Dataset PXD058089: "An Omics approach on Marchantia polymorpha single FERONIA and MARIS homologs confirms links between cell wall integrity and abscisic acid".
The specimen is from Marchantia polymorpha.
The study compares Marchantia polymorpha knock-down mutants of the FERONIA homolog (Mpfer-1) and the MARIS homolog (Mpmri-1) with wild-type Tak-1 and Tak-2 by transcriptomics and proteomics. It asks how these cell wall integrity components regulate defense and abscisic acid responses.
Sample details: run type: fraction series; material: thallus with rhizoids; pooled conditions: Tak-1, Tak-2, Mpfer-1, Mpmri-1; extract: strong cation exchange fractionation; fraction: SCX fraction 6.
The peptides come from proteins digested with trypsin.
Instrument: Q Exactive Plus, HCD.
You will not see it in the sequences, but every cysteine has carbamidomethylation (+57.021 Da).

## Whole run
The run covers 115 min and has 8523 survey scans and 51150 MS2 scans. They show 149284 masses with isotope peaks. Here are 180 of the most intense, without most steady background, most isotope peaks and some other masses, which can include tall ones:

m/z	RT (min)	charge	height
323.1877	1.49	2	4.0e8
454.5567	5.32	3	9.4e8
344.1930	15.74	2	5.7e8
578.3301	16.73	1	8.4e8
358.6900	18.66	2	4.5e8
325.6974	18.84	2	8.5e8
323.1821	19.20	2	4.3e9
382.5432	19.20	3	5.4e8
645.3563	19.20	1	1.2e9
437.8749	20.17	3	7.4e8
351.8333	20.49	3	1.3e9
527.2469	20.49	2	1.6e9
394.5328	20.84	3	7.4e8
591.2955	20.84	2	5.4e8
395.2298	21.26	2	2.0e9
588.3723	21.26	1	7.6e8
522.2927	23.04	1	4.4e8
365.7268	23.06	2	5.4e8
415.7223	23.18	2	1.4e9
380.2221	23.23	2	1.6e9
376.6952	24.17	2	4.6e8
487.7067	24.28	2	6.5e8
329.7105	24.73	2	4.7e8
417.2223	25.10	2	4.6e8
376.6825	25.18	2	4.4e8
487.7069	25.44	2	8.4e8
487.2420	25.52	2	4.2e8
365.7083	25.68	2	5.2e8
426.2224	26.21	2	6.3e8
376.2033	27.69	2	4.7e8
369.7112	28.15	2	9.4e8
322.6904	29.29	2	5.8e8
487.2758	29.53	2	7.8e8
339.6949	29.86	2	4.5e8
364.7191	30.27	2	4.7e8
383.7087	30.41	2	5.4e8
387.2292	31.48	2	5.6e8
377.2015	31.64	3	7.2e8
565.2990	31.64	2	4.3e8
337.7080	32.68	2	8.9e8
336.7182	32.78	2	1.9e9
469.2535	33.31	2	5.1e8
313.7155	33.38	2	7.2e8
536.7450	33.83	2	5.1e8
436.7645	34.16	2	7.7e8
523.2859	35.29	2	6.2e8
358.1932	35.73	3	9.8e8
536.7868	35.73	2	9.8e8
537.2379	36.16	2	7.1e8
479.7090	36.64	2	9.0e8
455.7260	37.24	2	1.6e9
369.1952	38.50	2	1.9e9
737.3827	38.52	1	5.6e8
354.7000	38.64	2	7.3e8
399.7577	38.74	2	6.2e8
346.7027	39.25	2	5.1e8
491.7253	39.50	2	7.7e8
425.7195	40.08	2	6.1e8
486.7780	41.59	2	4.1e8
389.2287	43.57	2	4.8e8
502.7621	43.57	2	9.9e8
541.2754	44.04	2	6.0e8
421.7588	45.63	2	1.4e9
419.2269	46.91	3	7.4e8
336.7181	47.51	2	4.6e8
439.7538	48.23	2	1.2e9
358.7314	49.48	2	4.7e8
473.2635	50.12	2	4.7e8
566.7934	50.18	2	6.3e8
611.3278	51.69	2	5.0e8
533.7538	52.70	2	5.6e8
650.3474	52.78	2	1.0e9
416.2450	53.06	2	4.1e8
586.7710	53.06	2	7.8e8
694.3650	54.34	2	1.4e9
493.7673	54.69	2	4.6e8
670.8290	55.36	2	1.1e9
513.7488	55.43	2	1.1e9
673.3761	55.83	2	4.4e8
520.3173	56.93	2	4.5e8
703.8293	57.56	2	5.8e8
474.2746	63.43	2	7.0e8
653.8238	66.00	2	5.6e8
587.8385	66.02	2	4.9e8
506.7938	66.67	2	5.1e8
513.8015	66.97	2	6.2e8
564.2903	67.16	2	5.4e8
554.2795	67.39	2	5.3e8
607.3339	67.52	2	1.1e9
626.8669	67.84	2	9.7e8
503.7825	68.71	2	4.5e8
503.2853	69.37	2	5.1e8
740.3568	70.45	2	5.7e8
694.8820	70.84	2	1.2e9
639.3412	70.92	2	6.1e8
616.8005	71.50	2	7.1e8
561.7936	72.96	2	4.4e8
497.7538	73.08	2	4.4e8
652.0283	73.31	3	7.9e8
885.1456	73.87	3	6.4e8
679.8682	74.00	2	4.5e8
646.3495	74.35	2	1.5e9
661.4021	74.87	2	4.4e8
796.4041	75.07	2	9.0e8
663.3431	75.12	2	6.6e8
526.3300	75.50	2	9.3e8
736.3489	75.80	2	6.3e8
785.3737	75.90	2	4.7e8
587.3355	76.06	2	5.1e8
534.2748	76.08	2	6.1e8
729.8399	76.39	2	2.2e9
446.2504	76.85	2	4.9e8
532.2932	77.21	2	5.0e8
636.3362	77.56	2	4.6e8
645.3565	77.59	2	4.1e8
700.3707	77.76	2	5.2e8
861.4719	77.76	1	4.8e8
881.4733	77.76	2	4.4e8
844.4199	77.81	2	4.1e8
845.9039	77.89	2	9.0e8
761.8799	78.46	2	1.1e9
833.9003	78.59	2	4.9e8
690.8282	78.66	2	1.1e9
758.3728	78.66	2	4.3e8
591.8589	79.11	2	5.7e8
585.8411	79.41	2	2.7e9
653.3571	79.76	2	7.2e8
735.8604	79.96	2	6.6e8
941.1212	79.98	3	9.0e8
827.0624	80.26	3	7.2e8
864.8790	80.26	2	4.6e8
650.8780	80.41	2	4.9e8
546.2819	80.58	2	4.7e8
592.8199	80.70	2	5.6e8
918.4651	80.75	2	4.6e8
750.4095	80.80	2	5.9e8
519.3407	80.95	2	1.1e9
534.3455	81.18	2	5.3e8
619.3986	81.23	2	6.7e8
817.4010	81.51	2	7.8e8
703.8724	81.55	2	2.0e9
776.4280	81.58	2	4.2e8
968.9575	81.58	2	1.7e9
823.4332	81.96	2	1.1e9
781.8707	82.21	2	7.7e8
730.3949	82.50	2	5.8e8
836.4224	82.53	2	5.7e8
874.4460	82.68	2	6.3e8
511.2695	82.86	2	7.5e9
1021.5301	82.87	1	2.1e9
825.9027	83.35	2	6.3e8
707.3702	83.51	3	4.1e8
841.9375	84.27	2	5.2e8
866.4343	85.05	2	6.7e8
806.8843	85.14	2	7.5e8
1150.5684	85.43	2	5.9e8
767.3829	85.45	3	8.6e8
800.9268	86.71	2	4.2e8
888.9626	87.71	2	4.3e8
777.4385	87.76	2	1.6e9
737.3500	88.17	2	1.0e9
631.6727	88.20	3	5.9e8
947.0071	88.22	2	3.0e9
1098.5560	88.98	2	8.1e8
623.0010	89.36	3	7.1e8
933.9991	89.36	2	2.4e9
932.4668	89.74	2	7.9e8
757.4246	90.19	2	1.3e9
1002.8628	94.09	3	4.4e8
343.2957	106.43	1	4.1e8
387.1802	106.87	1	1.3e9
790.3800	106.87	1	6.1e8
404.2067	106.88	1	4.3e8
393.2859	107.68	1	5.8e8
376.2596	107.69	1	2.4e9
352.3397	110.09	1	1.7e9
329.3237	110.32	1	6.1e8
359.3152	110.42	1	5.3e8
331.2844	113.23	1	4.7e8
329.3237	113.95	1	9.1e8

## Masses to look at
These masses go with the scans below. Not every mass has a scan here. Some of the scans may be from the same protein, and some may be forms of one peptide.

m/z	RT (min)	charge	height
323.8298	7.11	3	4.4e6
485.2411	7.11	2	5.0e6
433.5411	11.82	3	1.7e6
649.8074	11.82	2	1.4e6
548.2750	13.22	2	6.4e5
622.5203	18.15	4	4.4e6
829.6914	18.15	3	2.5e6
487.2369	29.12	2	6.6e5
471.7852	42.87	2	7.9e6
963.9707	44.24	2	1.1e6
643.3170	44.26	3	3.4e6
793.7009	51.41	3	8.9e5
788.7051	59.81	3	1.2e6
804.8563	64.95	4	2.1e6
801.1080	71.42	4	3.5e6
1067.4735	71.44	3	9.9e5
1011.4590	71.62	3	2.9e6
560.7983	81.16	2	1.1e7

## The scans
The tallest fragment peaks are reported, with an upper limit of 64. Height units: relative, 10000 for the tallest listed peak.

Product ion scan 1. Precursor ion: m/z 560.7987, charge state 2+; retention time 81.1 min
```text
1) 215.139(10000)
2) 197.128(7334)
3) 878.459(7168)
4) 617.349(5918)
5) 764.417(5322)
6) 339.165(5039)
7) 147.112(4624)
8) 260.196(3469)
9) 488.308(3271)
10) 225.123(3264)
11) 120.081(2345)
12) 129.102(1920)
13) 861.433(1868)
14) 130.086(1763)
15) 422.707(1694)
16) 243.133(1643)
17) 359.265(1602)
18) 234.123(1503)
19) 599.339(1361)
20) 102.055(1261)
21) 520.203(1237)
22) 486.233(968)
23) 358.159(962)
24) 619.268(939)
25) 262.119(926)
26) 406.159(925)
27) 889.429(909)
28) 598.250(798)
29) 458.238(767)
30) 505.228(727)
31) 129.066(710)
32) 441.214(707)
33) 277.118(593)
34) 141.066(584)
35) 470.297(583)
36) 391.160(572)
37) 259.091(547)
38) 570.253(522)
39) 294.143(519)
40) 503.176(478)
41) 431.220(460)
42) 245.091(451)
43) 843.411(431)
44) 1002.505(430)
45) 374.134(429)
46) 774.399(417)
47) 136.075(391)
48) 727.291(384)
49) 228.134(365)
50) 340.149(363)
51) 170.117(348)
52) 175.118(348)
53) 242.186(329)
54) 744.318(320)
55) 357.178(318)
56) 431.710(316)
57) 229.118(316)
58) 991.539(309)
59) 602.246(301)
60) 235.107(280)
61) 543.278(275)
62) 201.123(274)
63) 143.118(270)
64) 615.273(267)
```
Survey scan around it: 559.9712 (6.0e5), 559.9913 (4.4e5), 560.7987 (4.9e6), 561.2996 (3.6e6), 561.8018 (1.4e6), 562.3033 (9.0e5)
Rank 1: ELNFEEVLK [99%]
Labelled peaks:
102.055 → a1
120.081 → immonium F
129.102 → y1-H2O
130.086 → y1-NH3
147.112 → y1
201.123 → internal EV-CO
215.139 → a2
225.123 → b2-H2O
228.134 → internal LN
229.118 → internal EV
234.123 → internal NF-CO
242.186 → y2-H2O
243.133 → b2
259.091 → internal EE
260.196 → y2
262.119 → internal NF
277.118 → internal FE
339.165 → b3-H2O
340.149 → b3-NH3
357.178 → b3
358.159 → internal EEV
359.265 → y3
391.160 → internal NFE
406.159 → internal FEE
431.220 → y7-NH3^2
470.297 → y4-H2O
486.233 → b4-H2O
488.308 → y4
505.228 → internal FEEV
520.203 → internal NFEE
599.339 → y5-H2O
615.273 → b5-H2O
617.349 → y5
744.318 → b6-H2O
764.417 → y6
861.433 → y7-NH3
878.459 → y7
991.539 → y8

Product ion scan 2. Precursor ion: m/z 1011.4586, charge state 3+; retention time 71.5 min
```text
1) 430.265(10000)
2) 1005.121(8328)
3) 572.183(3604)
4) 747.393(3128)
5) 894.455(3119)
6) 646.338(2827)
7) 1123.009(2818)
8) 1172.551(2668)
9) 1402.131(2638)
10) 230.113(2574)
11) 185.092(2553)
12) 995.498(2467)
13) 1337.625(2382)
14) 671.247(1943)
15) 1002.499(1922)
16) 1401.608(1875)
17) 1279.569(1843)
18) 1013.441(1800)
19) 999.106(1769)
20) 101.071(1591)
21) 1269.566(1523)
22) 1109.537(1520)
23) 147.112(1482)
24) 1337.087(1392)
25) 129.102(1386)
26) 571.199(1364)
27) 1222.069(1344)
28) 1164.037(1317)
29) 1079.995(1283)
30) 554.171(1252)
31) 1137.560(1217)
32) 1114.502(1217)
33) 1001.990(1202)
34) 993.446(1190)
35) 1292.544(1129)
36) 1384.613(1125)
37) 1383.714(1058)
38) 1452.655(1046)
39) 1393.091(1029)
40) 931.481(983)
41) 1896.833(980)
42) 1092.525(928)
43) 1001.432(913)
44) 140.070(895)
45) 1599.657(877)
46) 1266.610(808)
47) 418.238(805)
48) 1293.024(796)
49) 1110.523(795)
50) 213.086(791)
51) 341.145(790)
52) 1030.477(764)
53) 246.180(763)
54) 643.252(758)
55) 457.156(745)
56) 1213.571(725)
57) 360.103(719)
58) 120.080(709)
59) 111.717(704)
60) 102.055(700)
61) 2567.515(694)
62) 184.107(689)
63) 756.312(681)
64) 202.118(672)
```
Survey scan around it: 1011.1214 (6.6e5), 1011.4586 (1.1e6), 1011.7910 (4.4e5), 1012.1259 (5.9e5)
Rank 1: QTEDDVVSRPSFASENCNTFTSEPSVK at M+1 [99%]
Labelled peaks:
101.071 → a1
102.055 → immonium E
120.080 → immonium F
129.102 → y1-H2O
147.112 → y1
185.092 → internal PS
202.118 → a2
213.086 → b2-NH3
230.113 → b2
246.180 → y2
341.145 → b3-H2O
360.103 → internal EDD
430.265 → y4
457.156 → b4-NH3
571.199 → b5-H2O
572.183 → b5-NH3
646.338 → y6
671.247 → b6-NH3
747.393 → y7
894.455 → y8
995.498 → y9
1001.432 → y18^2
1005.121 → precursor-H2O^3
1013.441 → b9-NH3
1030.477 → b9
1092.525 → y10-NH3
1109.537 → y10
1110.523 → b10-NH3
1114.502 → y20-NH3^2
1123.009 → y20^2
1164.037 → y21-NH3^2
1172.551 → y21^2
1213.571 → y22-NH3^2
1222.069 → y22^2
1269.566 → y11
1279.569 → y23^2
1292.544 → b23-H2O^2
1293.024 → b23-NH3^2
1337.087 → y24^2
1384.613 → b25-H2O^2
1393.091 → y25-NH3^2
1401.608 → y25^2

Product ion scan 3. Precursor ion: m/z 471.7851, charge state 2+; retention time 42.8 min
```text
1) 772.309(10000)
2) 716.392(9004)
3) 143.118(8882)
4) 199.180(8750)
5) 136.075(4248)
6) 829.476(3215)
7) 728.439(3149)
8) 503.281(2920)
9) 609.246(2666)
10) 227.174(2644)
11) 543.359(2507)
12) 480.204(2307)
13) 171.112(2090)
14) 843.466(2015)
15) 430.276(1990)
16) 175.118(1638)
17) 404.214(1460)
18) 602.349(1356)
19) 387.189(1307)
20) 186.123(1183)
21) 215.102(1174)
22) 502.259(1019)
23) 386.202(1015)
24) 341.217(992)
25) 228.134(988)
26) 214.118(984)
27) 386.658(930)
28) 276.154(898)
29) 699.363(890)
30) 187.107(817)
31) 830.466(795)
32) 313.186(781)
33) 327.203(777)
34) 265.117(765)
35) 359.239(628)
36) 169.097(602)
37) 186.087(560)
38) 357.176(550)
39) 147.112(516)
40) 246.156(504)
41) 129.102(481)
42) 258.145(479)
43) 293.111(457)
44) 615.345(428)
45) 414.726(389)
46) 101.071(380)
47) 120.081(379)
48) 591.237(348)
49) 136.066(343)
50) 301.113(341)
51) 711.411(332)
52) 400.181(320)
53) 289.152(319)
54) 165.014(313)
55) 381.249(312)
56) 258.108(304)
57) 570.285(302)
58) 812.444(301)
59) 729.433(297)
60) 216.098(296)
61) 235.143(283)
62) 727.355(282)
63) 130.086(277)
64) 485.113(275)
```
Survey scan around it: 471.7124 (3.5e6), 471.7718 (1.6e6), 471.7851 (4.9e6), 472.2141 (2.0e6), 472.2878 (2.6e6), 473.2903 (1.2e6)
Rank 1: ILNVVQEK [99%]
Labelled peaks:
101.071 → immonium Q
129.102 → y1-H2O
130.086 → y1-NH3
147.112 → y1
199.180 → a2
227.174 → b2
258.145 → y2-H2O
276.154 → y2
313.186 → internal NVV
327.203 → internal LNV
341.217 → b3
357.176 → internal VQE
386.202 → y3-H2O
387.189 → y3-NH3
404.214 → y3
503.281 → y4
602.349 → y5
699.363 → y6-NH3
716.392 → y6
812.444 → y7-NH3
829.476 → y7

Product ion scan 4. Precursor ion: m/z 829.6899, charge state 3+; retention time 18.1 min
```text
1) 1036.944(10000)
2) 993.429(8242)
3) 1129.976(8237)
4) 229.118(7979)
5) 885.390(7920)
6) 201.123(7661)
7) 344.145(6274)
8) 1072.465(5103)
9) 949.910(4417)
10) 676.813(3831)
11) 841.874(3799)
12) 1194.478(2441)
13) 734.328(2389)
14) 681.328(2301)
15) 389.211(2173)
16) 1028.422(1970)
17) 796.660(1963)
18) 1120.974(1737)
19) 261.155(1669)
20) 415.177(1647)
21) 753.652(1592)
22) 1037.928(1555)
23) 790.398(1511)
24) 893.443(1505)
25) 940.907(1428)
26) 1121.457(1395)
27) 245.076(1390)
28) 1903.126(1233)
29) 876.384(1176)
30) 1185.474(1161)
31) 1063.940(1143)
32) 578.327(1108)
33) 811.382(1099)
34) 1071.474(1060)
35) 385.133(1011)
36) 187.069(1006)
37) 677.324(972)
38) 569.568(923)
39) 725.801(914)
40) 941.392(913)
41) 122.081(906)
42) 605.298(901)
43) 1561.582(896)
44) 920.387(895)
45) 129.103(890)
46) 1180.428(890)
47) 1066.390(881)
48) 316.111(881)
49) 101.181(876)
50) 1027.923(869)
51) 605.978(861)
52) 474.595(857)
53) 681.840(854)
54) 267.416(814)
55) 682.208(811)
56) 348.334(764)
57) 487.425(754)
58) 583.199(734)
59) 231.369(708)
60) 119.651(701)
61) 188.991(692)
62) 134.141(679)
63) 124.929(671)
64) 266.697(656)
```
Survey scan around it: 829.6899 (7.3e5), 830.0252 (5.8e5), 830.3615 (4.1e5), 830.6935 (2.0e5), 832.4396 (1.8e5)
Rank 1: VEDASSESSQDGSHSGHGSGSLGANK [99%]
Labelled peaks:
129.103 → y1-H2O
187.069 → internal DA
201.123 → a2
229.118 → b2
245.076 → internal ED
261.155 → y2
316.111 → internal EDA
344.145 → b3
389.211 → y4
415.177 → b4
676.813 → y15^2
734.328 → y16^2
753.652 → y24^3
790.398 → y9
841.874 → y18^2
876.384 → y19-H2O^2
885.390 → y19^2
940.907 → y20-H2O^2
941.392 → y20-NH3^2
949.910 → y20^2
993.429 → y21^2
1028.422 → y22-NH3^2
1036.944 → y22^2
1063.940 → y23-NH3^2
1072.465 → y23^2
1120.974 → y24-H2O^2
1121.457 → y24-NH3^2
1129.976 → y24^2

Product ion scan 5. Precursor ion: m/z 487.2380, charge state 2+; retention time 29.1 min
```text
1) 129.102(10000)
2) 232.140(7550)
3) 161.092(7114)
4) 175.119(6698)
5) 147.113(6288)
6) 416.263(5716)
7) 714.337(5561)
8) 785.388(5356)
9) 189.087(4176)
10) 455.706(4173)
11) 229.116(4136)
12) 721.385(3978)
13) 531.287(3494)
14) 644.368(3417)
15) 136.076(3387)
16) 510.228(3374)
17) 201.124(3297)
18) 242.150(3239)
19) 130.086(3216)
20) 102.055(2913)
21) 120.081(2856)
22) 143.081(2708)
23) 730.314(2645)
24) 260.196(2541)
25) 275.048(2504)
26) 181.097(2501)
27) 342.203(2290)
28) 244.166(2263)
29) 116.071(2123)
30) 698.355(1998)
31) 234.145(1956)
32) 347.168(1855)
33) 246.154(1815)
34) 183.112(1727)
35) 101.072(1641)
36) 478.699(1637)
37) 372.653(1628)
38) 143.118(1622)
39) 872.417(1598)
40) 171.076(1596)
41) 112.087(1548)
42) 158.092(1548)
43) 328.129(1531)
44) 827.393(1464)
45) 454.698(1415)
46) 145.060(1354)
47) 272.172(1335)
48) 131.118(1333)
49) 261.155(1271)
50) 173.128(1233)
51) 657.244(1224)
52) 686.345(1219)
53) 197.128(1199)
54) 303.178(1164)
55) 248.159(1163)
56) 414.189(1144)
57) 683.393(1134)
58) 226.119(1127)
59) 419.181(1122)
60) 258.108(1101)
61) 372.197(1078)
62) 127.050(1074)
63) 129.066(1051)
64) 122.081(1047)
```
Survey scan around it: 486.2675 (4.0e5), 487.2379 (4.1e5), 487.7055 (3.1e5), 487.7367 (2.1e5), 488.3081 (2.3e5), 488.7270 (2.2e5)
Rank 1: TSSGM[+15.9949]FLSK [80%]; or other [20%]
Labelled peaks:
120.081 → immonium F
129.102 → y1-H2O
130.086 → y1-NH3
147.113 → y1
161.092 → a2
171.076 → b2-H2O
189.087 → b2
234.145 → y2
258.108 → b3-H2O
698.355 → y6
721.385 → y7-CH4SO
785.388 → y7
872.417 → y8

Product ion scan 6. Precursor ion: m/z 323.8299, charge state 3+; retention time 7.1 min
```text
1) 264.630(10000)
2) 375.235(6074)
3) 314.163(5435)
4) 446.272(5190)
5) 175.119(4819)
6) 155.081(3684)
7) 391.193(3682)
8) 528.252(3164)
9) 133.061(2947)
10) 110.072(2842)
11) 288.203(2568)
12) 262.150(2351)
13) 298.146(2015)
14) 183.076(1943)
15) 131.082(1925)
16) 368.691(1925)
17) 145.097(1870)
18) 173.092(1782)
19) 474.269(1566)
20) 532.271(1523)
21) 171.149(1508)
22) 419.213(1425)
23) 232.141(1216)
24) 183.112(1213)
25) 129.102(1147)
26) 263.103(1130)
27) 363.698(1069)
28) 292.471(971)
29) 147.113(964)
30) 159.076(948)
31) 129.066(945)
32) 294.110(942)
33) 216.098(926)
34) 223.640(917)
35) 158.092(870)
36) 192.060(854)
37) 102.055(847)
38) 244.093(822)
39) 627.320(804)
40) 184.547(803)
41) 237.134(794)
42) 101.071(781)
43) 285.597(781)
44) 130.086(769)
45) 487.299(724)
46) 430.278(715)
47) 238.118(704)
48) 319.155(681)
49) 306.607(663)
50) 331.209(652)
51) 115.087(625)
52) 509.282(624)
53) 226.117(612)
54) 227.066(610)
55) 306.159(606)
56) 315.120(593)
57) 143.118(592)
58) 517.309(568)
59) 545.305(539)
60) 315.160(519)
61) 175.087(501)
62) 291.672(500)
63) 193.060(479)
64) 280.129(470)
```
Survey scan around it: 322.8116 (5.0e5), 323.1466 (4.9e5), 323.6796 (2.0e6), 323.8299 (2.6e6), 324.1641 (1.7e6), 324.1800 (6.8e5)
Rank 1: DQVVHESR [99%]
Labelled peaks:
101.071 → immonium Q
102.055 → immonium E
110.072 → immonium H
158.092 → y1-NH3
175.119 → y1
216.098 → a2
227.066 → b2-NH3
244.093 → b2
262.150 → y2
264.630 → y4^2
314.163 → y5^2
363.698 → y6^2
391.193 → y3
419.213 → y7-NH3^2
528.252 → y4
627.320 → y5

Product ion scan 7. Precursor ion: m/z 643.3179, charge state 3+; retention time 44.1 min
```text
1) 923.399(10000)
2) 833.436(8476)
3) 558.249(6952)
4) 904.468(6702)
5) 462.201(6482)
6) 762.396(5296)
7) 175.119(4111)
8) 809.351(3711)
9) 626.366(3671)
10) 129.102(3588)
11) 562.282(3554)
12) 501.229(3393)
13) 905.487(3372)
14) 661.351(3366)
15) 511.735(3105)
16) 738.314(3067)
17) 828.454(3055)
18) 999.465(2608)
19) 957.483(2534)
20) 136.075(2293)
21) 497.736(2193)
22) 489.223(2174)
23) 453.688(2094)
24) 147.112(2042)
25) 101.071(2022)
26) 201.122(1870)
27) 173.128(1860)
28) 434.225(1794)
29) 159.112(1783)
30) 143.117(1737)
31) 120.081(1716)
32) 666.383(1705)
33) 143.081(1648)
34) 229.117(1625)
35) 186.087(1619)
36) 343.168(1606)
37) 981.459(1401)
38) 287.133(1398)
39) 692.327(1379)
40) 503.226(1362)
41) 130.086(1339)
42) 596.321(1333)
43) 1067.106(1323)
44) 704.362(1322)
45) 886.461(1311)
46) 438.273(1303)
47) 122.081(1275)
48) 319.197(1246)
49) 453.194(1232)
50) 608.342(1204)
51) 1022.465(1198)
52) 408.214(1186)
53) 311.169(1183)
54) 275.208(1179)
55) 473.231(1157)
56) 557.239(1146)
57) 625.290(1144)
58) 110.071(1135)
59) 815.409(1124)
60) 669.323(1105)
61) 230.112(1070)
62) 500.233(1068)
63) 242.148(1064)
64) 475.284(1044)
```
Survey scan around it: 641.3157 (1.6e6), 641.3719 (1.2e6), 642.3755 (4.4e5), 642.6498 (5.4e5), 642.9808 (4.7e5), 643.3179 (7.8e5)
Rank 1: TGQAHDGAANVAATVQDTAK at M+2 [99%]
Labelled peaks:
101.071 → immonium Q
110.071 → immonium H
129.102 → y1-H2O
130.086 → y1-NH3
143.081 → internal AA
147.112 → y1
186.087 → internal GQ
201.122 → y2-NH3
242.148 → internal VAA
287.133 → b3
319.197 → y3
408.214 → y8-H2O^2
434.225 → y4
453.194 → b10-H2O^2
453.688 → b10-NH3^2
462.201 → b10^2
503.226 → b11-NH3^2
511.735 → b11^2
562.282 → y5
661.351 → y6
738.314 → b8
762.396 → y7
809.351 → b9
833.436 → y8
886.461 → y9-H2O
904.468 → y9
923.399 → b10
1022.465 → b11

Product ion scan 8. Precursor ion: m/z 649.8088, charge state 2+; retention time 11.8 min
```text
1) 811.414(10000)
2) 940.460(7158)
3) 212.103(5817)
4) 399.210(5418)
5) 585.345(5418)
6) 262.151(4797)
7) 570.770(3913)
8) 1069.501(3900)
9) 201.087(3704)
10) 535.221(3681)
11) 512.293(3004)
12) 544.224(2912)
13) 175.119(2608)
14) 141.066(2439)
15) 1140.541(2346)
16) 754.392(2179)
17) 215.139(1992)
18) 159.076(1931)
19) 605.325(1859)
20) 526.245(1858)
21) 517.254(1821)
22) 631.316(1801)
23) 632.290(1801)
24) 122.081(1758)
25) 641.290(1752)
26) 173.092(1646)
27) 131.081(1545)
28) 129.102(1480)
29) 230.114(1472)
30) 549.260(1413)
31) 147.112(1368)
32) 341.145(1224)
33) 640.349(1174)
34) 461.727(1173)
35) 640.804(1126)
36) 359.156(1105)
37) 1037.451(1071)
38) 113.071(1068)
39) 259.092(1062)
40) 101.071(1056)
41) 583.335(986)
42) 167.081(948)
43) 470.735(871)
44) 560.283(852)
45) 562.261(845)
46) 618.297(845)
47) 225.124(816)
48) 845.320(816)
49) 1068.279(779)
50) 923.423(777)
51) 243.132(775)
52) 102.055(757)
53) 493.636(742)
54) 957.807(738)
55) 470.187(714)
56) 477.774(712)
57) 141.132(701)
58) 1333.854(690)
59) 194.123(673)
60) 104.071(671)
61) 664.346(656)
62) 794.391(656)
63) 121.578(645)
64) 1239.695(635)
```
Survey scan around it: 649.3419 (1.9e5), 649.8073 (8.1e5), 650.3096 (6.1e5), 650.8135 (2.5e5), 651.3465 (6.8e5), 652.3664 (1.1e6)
Rank 1: GTAEEGNQLHSR [99%]
Labelled peaks:
101.071 → immonium Q
102.055 → immonium E
131.081 → a2
141.066 → b2-H2O
159.076 → b2
173.092 → internal TA
175.119 → y1
201.087 → internal AE
212.103 → b3-H2O
230.114 → b3
259.092 → internal EE
262.151 → y2
341.145 → b4-H2O
359.156 → b4
399.210 → y3
461.727 → y8-H2O^2
470.187 → b5-H2O
470.735 → y8^2
512.293 → y4
526.245 → y9-H2O^2
562.261 → y10-NH3^2
570.770 → y10^2
640.349 → y5
640.804 → precursor-H2O^2
641.290 → precursor-NH3^2
754.392 → y6
794.391 → y7-NH3
811.414 → y7
923.423 → y8-NH3
940.460 → y8
1037.451 → b10
1069.501 → y9
1140.541 → y10

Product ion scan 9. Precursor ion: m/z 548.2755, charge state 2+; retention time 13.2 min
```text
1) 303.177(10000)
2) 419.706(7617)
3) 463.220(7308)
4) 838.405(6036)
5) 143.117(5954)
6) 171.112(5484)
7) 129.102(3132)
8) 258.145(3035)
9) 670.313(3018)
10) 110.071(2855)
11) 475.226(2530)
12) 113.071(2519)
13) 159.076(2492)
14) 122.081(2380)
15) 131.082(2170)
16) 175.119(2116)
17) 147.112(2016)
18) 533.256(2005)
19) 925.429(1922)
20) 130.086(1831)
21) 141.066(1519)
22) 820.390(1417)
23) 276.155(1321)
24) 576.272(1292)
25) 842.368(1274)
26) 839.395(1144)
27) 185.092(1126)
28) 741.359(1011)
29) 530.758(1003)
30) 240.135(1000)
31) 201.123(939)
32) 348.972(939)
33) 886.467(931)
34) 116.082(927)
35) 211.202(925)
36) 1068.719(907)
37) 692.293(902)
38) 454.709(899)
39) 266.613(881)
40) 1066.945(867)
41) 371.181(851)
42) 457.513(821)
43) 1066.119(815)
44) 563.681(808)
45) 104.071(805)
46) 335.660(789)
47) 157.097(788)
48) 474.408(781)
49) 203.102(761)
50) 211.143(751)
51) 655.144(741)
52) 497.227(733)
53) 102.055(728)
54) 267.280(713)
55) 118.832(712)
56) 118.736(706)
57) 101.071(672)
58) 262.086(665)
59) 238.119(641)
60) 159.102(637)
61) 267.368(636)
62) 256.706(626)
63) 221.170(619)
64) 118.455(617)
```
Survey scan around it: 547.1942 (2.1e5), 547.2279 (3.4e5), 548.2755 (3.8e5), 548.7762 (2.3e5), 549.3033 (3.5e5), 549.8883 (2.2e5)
Rank 1: GLSPAHAGEEK [99%]
Labelled peaks:
102.055 → immonium E
110.071 → immonium H
129.102 → y1-H2O
130.086 → y1-NH3
143.117 → a2
147.112 → y1
157.097 → internal SP-CO
171.112 → b2
185.092 → internal SP
201.123 → internal LS
240.135 → b3-H2O
258.145 → b3
276.155 → y2
335.660 → y6^2
371.181 → y7^2
419.706 → y8^2
454.709 → y9-NH3^2
463.220 → y9^2
475.226 → b10^2
533.256 → y5
670.313 → y6
741.359 → y7
820.390 → b9
838.405 → y8
925.429 → y9

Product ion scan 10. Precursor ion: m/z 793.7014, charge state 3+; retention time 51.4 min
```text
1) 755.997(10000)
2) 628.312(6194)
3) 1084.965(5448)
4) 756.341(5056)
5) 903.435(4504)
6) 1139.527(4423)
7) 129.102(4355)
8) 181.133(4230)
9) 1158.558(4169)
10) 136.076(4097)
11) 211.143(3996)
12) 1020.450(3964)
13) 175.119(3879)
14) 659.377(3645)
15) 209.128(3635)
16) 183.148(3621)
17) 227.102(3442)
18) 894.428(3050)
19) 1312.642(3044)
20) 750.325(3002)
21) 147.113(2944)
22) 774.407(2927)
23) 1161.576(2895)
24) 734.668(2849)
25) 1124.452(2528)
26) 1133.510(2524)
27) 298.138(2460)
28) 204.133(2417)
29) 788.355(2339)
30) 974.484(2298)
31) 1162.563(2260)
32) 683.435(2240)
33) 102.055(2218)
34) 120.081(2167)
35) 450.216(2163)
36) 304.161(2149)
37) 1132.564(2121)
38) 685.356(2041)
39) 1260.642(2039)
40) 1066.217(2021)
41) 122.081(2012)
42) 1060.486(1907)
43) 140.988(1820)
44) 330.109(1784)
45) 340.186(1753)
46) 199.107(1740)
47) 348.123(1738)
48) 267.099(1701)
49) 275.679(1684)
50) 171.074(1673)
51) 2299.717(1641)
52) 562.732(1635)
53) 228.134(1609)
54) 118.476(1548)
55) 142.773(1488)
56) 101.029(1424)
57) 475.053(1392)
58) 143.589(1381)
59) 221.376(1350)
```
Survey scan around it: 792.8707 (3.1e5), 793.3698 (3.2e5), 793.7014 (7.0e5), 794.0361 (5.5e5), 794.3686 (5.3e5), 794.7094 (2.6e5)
Rank 1: LPEAENM[+15.9949]HEGPPSAEDNGTLVR [99%]
Labelled peaks:
102.055 → immonium E
175.119 → y1
183.148 → a2
211.143 → b2
298.138 → internal PEA
340.186 → b3
562.732 → b10^2
628.312 → y12^2
659.377 → y6
755.997 → y21^3
774.407 → y7
903.435 → y8
974.484 → y9
1020.450 → y19^2
1084.965 → y20^2
1124.452 → b10
1133.510 → y21^2
1158.558 → y11
1312.642 → y13

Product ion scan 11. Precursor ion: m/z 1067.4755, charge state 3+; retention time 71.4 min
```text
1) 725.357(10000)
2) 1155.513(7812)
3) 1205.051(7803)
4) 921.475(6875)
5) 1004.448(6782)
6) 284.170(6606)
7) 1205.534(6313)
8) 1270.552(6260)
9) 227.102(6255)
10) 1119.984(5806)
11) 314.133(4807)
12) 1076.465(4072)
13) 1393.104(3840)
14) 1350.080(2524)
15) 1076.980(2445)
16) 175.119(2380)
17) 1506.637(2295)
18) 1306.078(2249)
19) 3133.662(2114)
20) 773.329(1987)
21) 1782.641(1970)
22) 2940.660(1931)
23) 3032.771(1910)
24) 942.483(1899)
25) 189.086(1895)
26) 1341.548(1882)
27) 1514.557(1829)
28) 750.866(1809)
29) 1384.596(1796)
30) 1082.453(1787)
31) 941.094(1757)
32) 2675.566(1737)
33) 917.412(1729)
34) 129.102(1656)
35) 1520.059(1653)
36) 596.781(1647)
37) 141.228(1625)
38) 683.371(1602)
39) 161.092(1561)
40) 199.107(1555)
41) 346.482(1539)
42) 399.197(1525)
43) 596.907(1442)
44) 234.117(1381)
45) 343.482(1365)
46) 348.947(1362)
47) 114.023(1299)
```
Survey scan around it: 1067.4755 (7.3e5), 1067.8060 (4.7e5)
Rank 1: TSPESSAMVASGNFSMDNHNDVPVPQTDHK at M+1 [90%]
Labelled peaks:
129.102 → y1-H2O
161.092 → a2
189.086 → b2
199.107 → internal PE-CO
227.102 → internal PE
284.170 → y2
314.133 → internal SPE
399.197 → y3
725.357 → y6
750.866 → y13^2
917.412 → y16^2
921.475 → y8
1004.448 → y28^3
1076.465 → y19^2
1119.984 → y20^2
1155.513 → y21^2
1205.051 → y22^2
1270.552 → y23^2
1306.078 → y24^2
1384.596 → y26-NH3^2
1393.104 → y26^2

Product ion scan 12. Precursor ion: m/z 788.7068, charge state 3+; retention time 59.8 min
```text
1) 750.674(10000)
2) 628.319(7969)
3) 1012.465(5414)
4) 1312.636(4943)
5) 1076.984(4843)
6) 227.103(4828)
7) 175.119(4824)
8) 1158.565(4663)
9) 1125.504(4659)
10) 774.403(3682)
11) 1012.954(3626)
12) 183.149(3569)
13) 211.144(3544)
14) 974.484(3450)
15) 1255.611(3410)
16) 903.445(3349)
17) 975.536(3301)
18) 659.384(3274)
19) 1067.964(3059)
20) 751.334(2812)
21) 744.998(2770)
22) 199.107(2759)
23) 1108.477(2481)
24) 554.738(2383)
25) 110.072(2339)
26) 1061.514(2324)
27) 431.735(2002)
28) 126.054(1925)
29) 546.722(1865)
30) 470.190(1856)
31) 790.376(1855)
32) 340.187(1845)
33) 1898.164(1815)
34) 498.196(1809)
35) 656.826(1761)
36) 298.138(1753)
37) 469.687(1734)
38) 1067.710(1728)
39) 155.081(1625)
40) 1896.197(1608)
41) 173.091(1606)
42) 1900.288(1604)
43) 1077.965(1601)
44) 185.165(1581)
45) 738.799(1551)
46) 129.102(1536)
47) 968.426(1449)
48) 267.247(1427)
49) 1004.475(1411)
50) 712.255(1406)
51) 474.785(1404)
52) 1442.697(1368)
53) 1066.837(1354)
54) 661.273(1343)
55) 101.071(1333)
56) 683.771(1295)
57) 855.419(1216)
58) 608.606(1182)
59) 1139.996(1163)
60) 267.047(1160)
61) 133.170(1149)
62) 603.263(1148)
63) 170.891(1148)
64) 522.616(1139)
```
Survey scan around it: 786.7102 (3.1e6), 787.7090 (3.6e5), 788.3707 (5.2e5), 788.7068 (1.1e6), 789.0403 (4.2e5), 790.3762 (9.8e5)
Rank 1: LPEAENMHEGPPSAEDNGTLVR at M+1 [99%]
Labelled peaks:
110.072 → immonium H
155.081 → internal GP
175.119 → y1
183.149 → a2
199.107 → internal PE-CO
211.144 → b2
227.103 → internal PE
298.138 → internal PEA
340.187 → b3
554.738 → b10^2
603.263 → b11^2
628.319 → y12^2
656.826 → y13^2
659.384 → y6
750.674 → y21^3
774.403 → y7
903.445 → y8
968.426 → y18-NH3^2
974.484 → y9
1012.465 → y19^2
1061.514 → y10
1067.964 → y20-H2O^2
1076.984 → y20^2
1108.477 → b10
1125.504 → y21^2
1158.565 → y11
1255.611 → y12
1312.636 → y13

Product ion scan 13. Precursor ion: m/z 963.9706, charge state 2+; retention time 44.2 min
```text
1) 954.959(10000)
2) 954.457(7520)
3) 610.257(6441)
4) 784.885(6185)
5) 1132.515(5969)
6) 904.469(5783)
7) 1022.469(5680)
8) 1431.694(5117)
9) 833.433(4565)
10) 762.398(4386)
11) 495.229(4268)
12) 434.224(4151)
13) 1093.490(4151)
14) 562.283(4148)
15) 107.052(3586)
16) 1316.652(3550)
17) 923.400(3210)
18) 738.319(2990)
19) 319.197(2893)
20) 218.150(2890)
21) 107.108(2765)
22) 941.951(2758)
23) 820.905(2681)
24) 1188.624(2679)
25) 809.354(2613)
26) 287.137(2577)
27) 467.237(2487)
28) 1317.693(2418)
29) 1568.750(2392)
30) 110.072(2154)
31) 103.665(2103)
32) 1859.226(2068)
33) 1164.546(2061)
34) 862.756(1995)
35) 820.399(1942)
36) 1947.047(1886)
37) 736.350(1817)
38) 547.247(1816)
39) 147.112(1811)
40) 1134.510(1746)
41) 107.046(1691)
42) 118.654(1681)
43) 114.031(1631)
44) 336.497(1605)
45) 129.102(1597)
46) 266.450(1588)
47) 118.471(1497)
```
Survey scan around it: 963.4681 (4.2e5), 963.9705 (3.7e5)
Rank 1: TGQAHDGAANVAATVQDTAK at M+1 [99%]
Labelled peaks:
110.072 → immonium H
129.102 → y1-H2O
147.112 → y1
218.150 → y2
287.137 → b3
319.197 → y3
434.224 → y4
467.237 → a5
495.229 → b5
547.247 → b12^2
562.283 → y5
610.257 → b6
738.319 → b8
762.398 → y7
784.885 → y16^2
809.354 → b9
820.399 → y17^2
820.905 → y17^2 13C
833.433 → y8
904.469 → y9
923.400 → b10
954.457 → precursor-H2O^2
954.959 → precursor-NH3^2
1022.469 → b11
1093.490 → b12
1164.546 → b13
1188.624 → y12
1431.694 → y15
1568.750 → y16

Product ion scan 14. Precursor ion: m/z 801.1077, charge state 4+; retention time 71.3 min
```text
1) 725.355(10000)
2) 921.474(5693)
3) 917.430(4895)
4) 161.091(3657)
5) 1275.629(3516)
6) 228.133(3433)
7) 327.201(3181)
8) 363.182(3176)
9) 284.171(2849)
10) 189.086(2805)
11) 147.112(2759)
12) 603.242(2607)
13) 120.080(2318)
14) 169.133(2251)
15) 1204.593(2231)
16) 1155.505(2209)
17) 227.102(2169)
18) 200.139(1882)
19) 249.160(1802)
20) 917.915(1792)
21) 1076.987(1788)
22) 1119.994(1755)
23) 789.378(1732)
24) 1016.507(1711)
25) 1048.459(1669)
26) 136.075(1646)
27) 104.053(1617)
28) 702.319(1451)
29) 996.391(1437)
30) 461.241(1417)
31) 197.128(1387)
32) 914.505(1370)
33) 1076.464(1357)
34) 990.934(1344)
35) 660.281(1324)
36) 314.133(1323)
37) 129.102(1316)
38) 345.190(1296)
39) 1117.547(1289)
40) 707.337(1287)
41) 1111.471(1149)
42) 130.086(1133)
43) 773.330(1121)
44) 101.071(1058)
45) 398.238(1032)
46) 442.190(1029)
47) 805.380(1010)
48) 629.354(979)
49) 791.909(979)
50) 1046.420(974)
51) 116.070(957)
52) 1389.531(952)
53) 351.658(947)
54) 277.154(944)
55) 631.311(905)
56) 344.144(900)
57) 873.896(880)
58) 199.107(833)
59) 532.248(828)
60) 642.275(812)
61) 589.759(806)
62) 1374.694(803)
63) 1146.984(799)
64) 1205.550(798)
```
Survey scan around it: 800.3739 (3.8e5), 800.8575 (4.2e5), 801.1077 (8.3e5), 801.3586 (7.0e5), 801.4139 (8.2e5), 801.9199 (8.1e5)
Rank 1: TSPESSAMVASGNFSMDNHNDVPVPQTDHK at M+2 [90%]
Labelled peaks:
101.071 → immonium Q
104.053 → immonium M
120.080 → immonium F
129.102 → y1-H2O
130.086 → y1-NH3
147.112 → y1
161.091 → a2
169.133 → internal VP-CO
189.086 → b2
197.128 → internal VP
199.107 → internal PE-CO
227.102 → internal PE
284.171 → y2
314.133 → internal SPE
363.182 → y6^2
442.190 → internal PQTD
461.241 → y8^2
603.242 → internal PESSAM
642.275 → b7-H2O
660.281 → b7
725.355 → y6
873.896 → y15^2
921.474 → y8
990.934 → y17^2
1048.459 → b11
1111.471 → y20-NH3^2
1119.994 → y20^2
1155.505 → y21^2

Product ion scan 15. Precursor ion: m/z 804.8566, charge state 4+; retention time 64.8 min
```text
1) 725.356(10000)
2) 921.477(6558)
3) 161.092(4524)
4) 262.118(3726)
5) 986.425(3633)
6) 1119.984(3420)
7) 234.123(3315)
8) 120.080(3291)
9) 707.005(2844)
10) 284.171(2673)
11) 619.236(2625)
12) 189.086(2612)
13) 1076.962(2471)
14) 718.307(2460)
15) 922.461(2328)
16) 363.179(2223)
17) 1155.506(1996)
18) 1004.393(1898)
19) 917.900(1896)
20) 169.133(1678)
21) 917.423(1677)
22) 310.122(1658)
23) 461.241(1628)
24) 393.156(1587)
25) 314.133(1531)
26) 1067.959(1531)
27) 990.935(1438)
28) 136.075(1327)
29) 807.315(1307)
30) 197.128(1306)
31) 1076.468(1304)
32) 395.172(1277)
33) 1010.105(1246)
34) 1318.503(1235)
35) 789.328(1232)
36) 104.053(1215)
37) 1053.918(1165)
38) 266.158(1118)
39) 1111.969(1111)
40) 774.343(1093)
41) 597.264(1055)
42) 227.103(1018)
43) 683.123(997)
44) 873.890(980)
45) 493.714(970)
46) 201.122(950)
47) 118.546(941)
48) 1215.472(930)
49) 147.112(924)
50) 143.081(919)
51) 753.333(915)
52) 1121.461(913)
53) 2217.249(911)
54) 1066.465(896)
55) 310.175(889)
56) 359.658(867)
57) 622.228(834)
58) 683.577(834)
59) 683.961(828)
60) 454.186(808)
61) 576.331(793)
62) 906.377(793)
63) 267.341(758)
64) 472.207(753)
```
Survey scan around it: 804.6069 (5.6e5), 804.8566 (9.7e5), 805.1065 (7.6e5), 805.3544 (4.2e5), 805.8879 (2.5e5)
Rank 1: TSPESSAM[+15.9949]VASGNFSMDNHNDVPVPQTDHK at M+1 [85%]; or other [15%]
Labelled peaks:
104.053 → immonium M
120.080 → immonium F
147.112 → y1
161.092 → a2
169.133 → internal VP-CO
189.086 → b2
197.128 → internal VP
227.103 → internal PE
234.123 → internal NF-CO
262.118 → internal NF
266.158 → y2-H2O
284.171 → y2
314.133 → internal SPE
363.179 → y6^2
461.241 → y8^2
619.236 → internal PESSAM[+15.9949]
725.356 → y6
807.315 → b8
873.890 → y15^2
906.377 → b9
917.423 → y16^2
921.477 → y8
990.935 → y17^2
1067.959 → y19-NH3^2
1076.468 → y19^2
1076.962 → y19^2 13C
1119.984 → y20^2
1121.461 → b12
1155.506 → y21^2

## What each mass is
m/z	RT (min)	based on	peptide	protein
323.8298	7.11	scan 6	DQVVHESR	Uncharacterized protein (A0AAF6AY61)
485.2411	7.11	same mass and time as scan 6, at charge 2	DQVVHESR	Uncharacterized protein (A0AAF6AY61)
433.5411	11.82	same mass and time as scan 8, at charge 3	GTAEEGNQLHSR	Uncharacterized protein (A0AAF6AY61)
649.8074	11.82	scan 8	GTAEEGNQLHSR	Uncharacterized protein (A0AAF6AY61)
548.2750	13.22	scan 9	GLSPAHAGEEK	Phosphate transporter (A0A176VNG2)
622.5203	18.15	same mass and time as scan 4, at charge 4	VEDASSESSQDGSHSGHGSGSLGANK	Uncharacterized protein (A0AAF6AY61)
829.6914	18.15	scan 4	VEDASSESSQDGSHSGHGSGSLGANK	Uncharacterized protein (A0AAF6AY61)
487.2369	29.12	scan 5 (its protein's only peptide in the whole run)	TSSGM[+15.9949]FLSK (uncertain)	procollagen-proline 4-dioxygenase (A0AAF6AWF8), if the peptide is right (rests on one peptide)
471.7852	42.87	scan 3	ILNVVQEK	Uncharacterized protein (A0AAF6AY61)
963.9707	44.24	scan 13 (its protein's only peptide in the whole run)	TGQAHDGAANVAATVQDTAK at M+1	Uncharacterized protein (A0A176WIN1) (rests on one peptide)
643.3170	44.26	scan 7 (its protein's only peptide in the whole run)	TGQAHDGAANVAATVQDTAK at M+2	Uncharacterized protein (A0A176WIN1) (rests on one peptide)
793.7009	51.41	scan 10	LPEAENM[+15.9949]HEGPPSAEDNGTLVR	Phosphate transporter (A0A176VNG2)
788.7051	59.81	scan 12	LPEAENMHEGPPSAEDNGTLVR at M+1	Phosphate transporter (A0A176VNG2)
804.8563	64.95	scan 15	TSPESSAM[+15.9949]VASGNFSMDNHNDVPVPQTDHK at M+1	Uncharacterized protein (A0AAF6AY61)
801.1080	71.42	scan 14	TSPESSAMVASGNFSMDNHNDVPVPQTDHK at M+2	Uncharacterized protein (A0AAF6AY61)
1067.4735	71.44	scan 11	TSPESSAMVASGNFSMDNHNDVPVPQTDHK at M+1	Uncharacterized protein (A0AAF6AY61)
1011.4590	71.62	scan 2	QTEDDVVSRPSFASENCNTFTSEPSVK at M+1	Uncharacterized protein (A0AAF6AY61)
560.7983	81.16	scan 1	ELNFEEVLK	Uncharacterized protein (A0AAF6AY61)

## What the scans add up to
- Scans 1, 2, 3, 4, 6, 8, 11, 14 and 15: 7 peptides of Uncharacterized protein (Mp_3g06930, A0AAF6AY61). These scans cover residues 9-20, 26-51, 106-113, 183-191, 466-495, 755-781 and 838-845 of its 863 residues.
- Scans 9, 10 and 12: 2 peptides of Phosphate transporter (AXG93_138s1020, A0A176VNG2). These scans cover residues 362-394 of its 873 residues.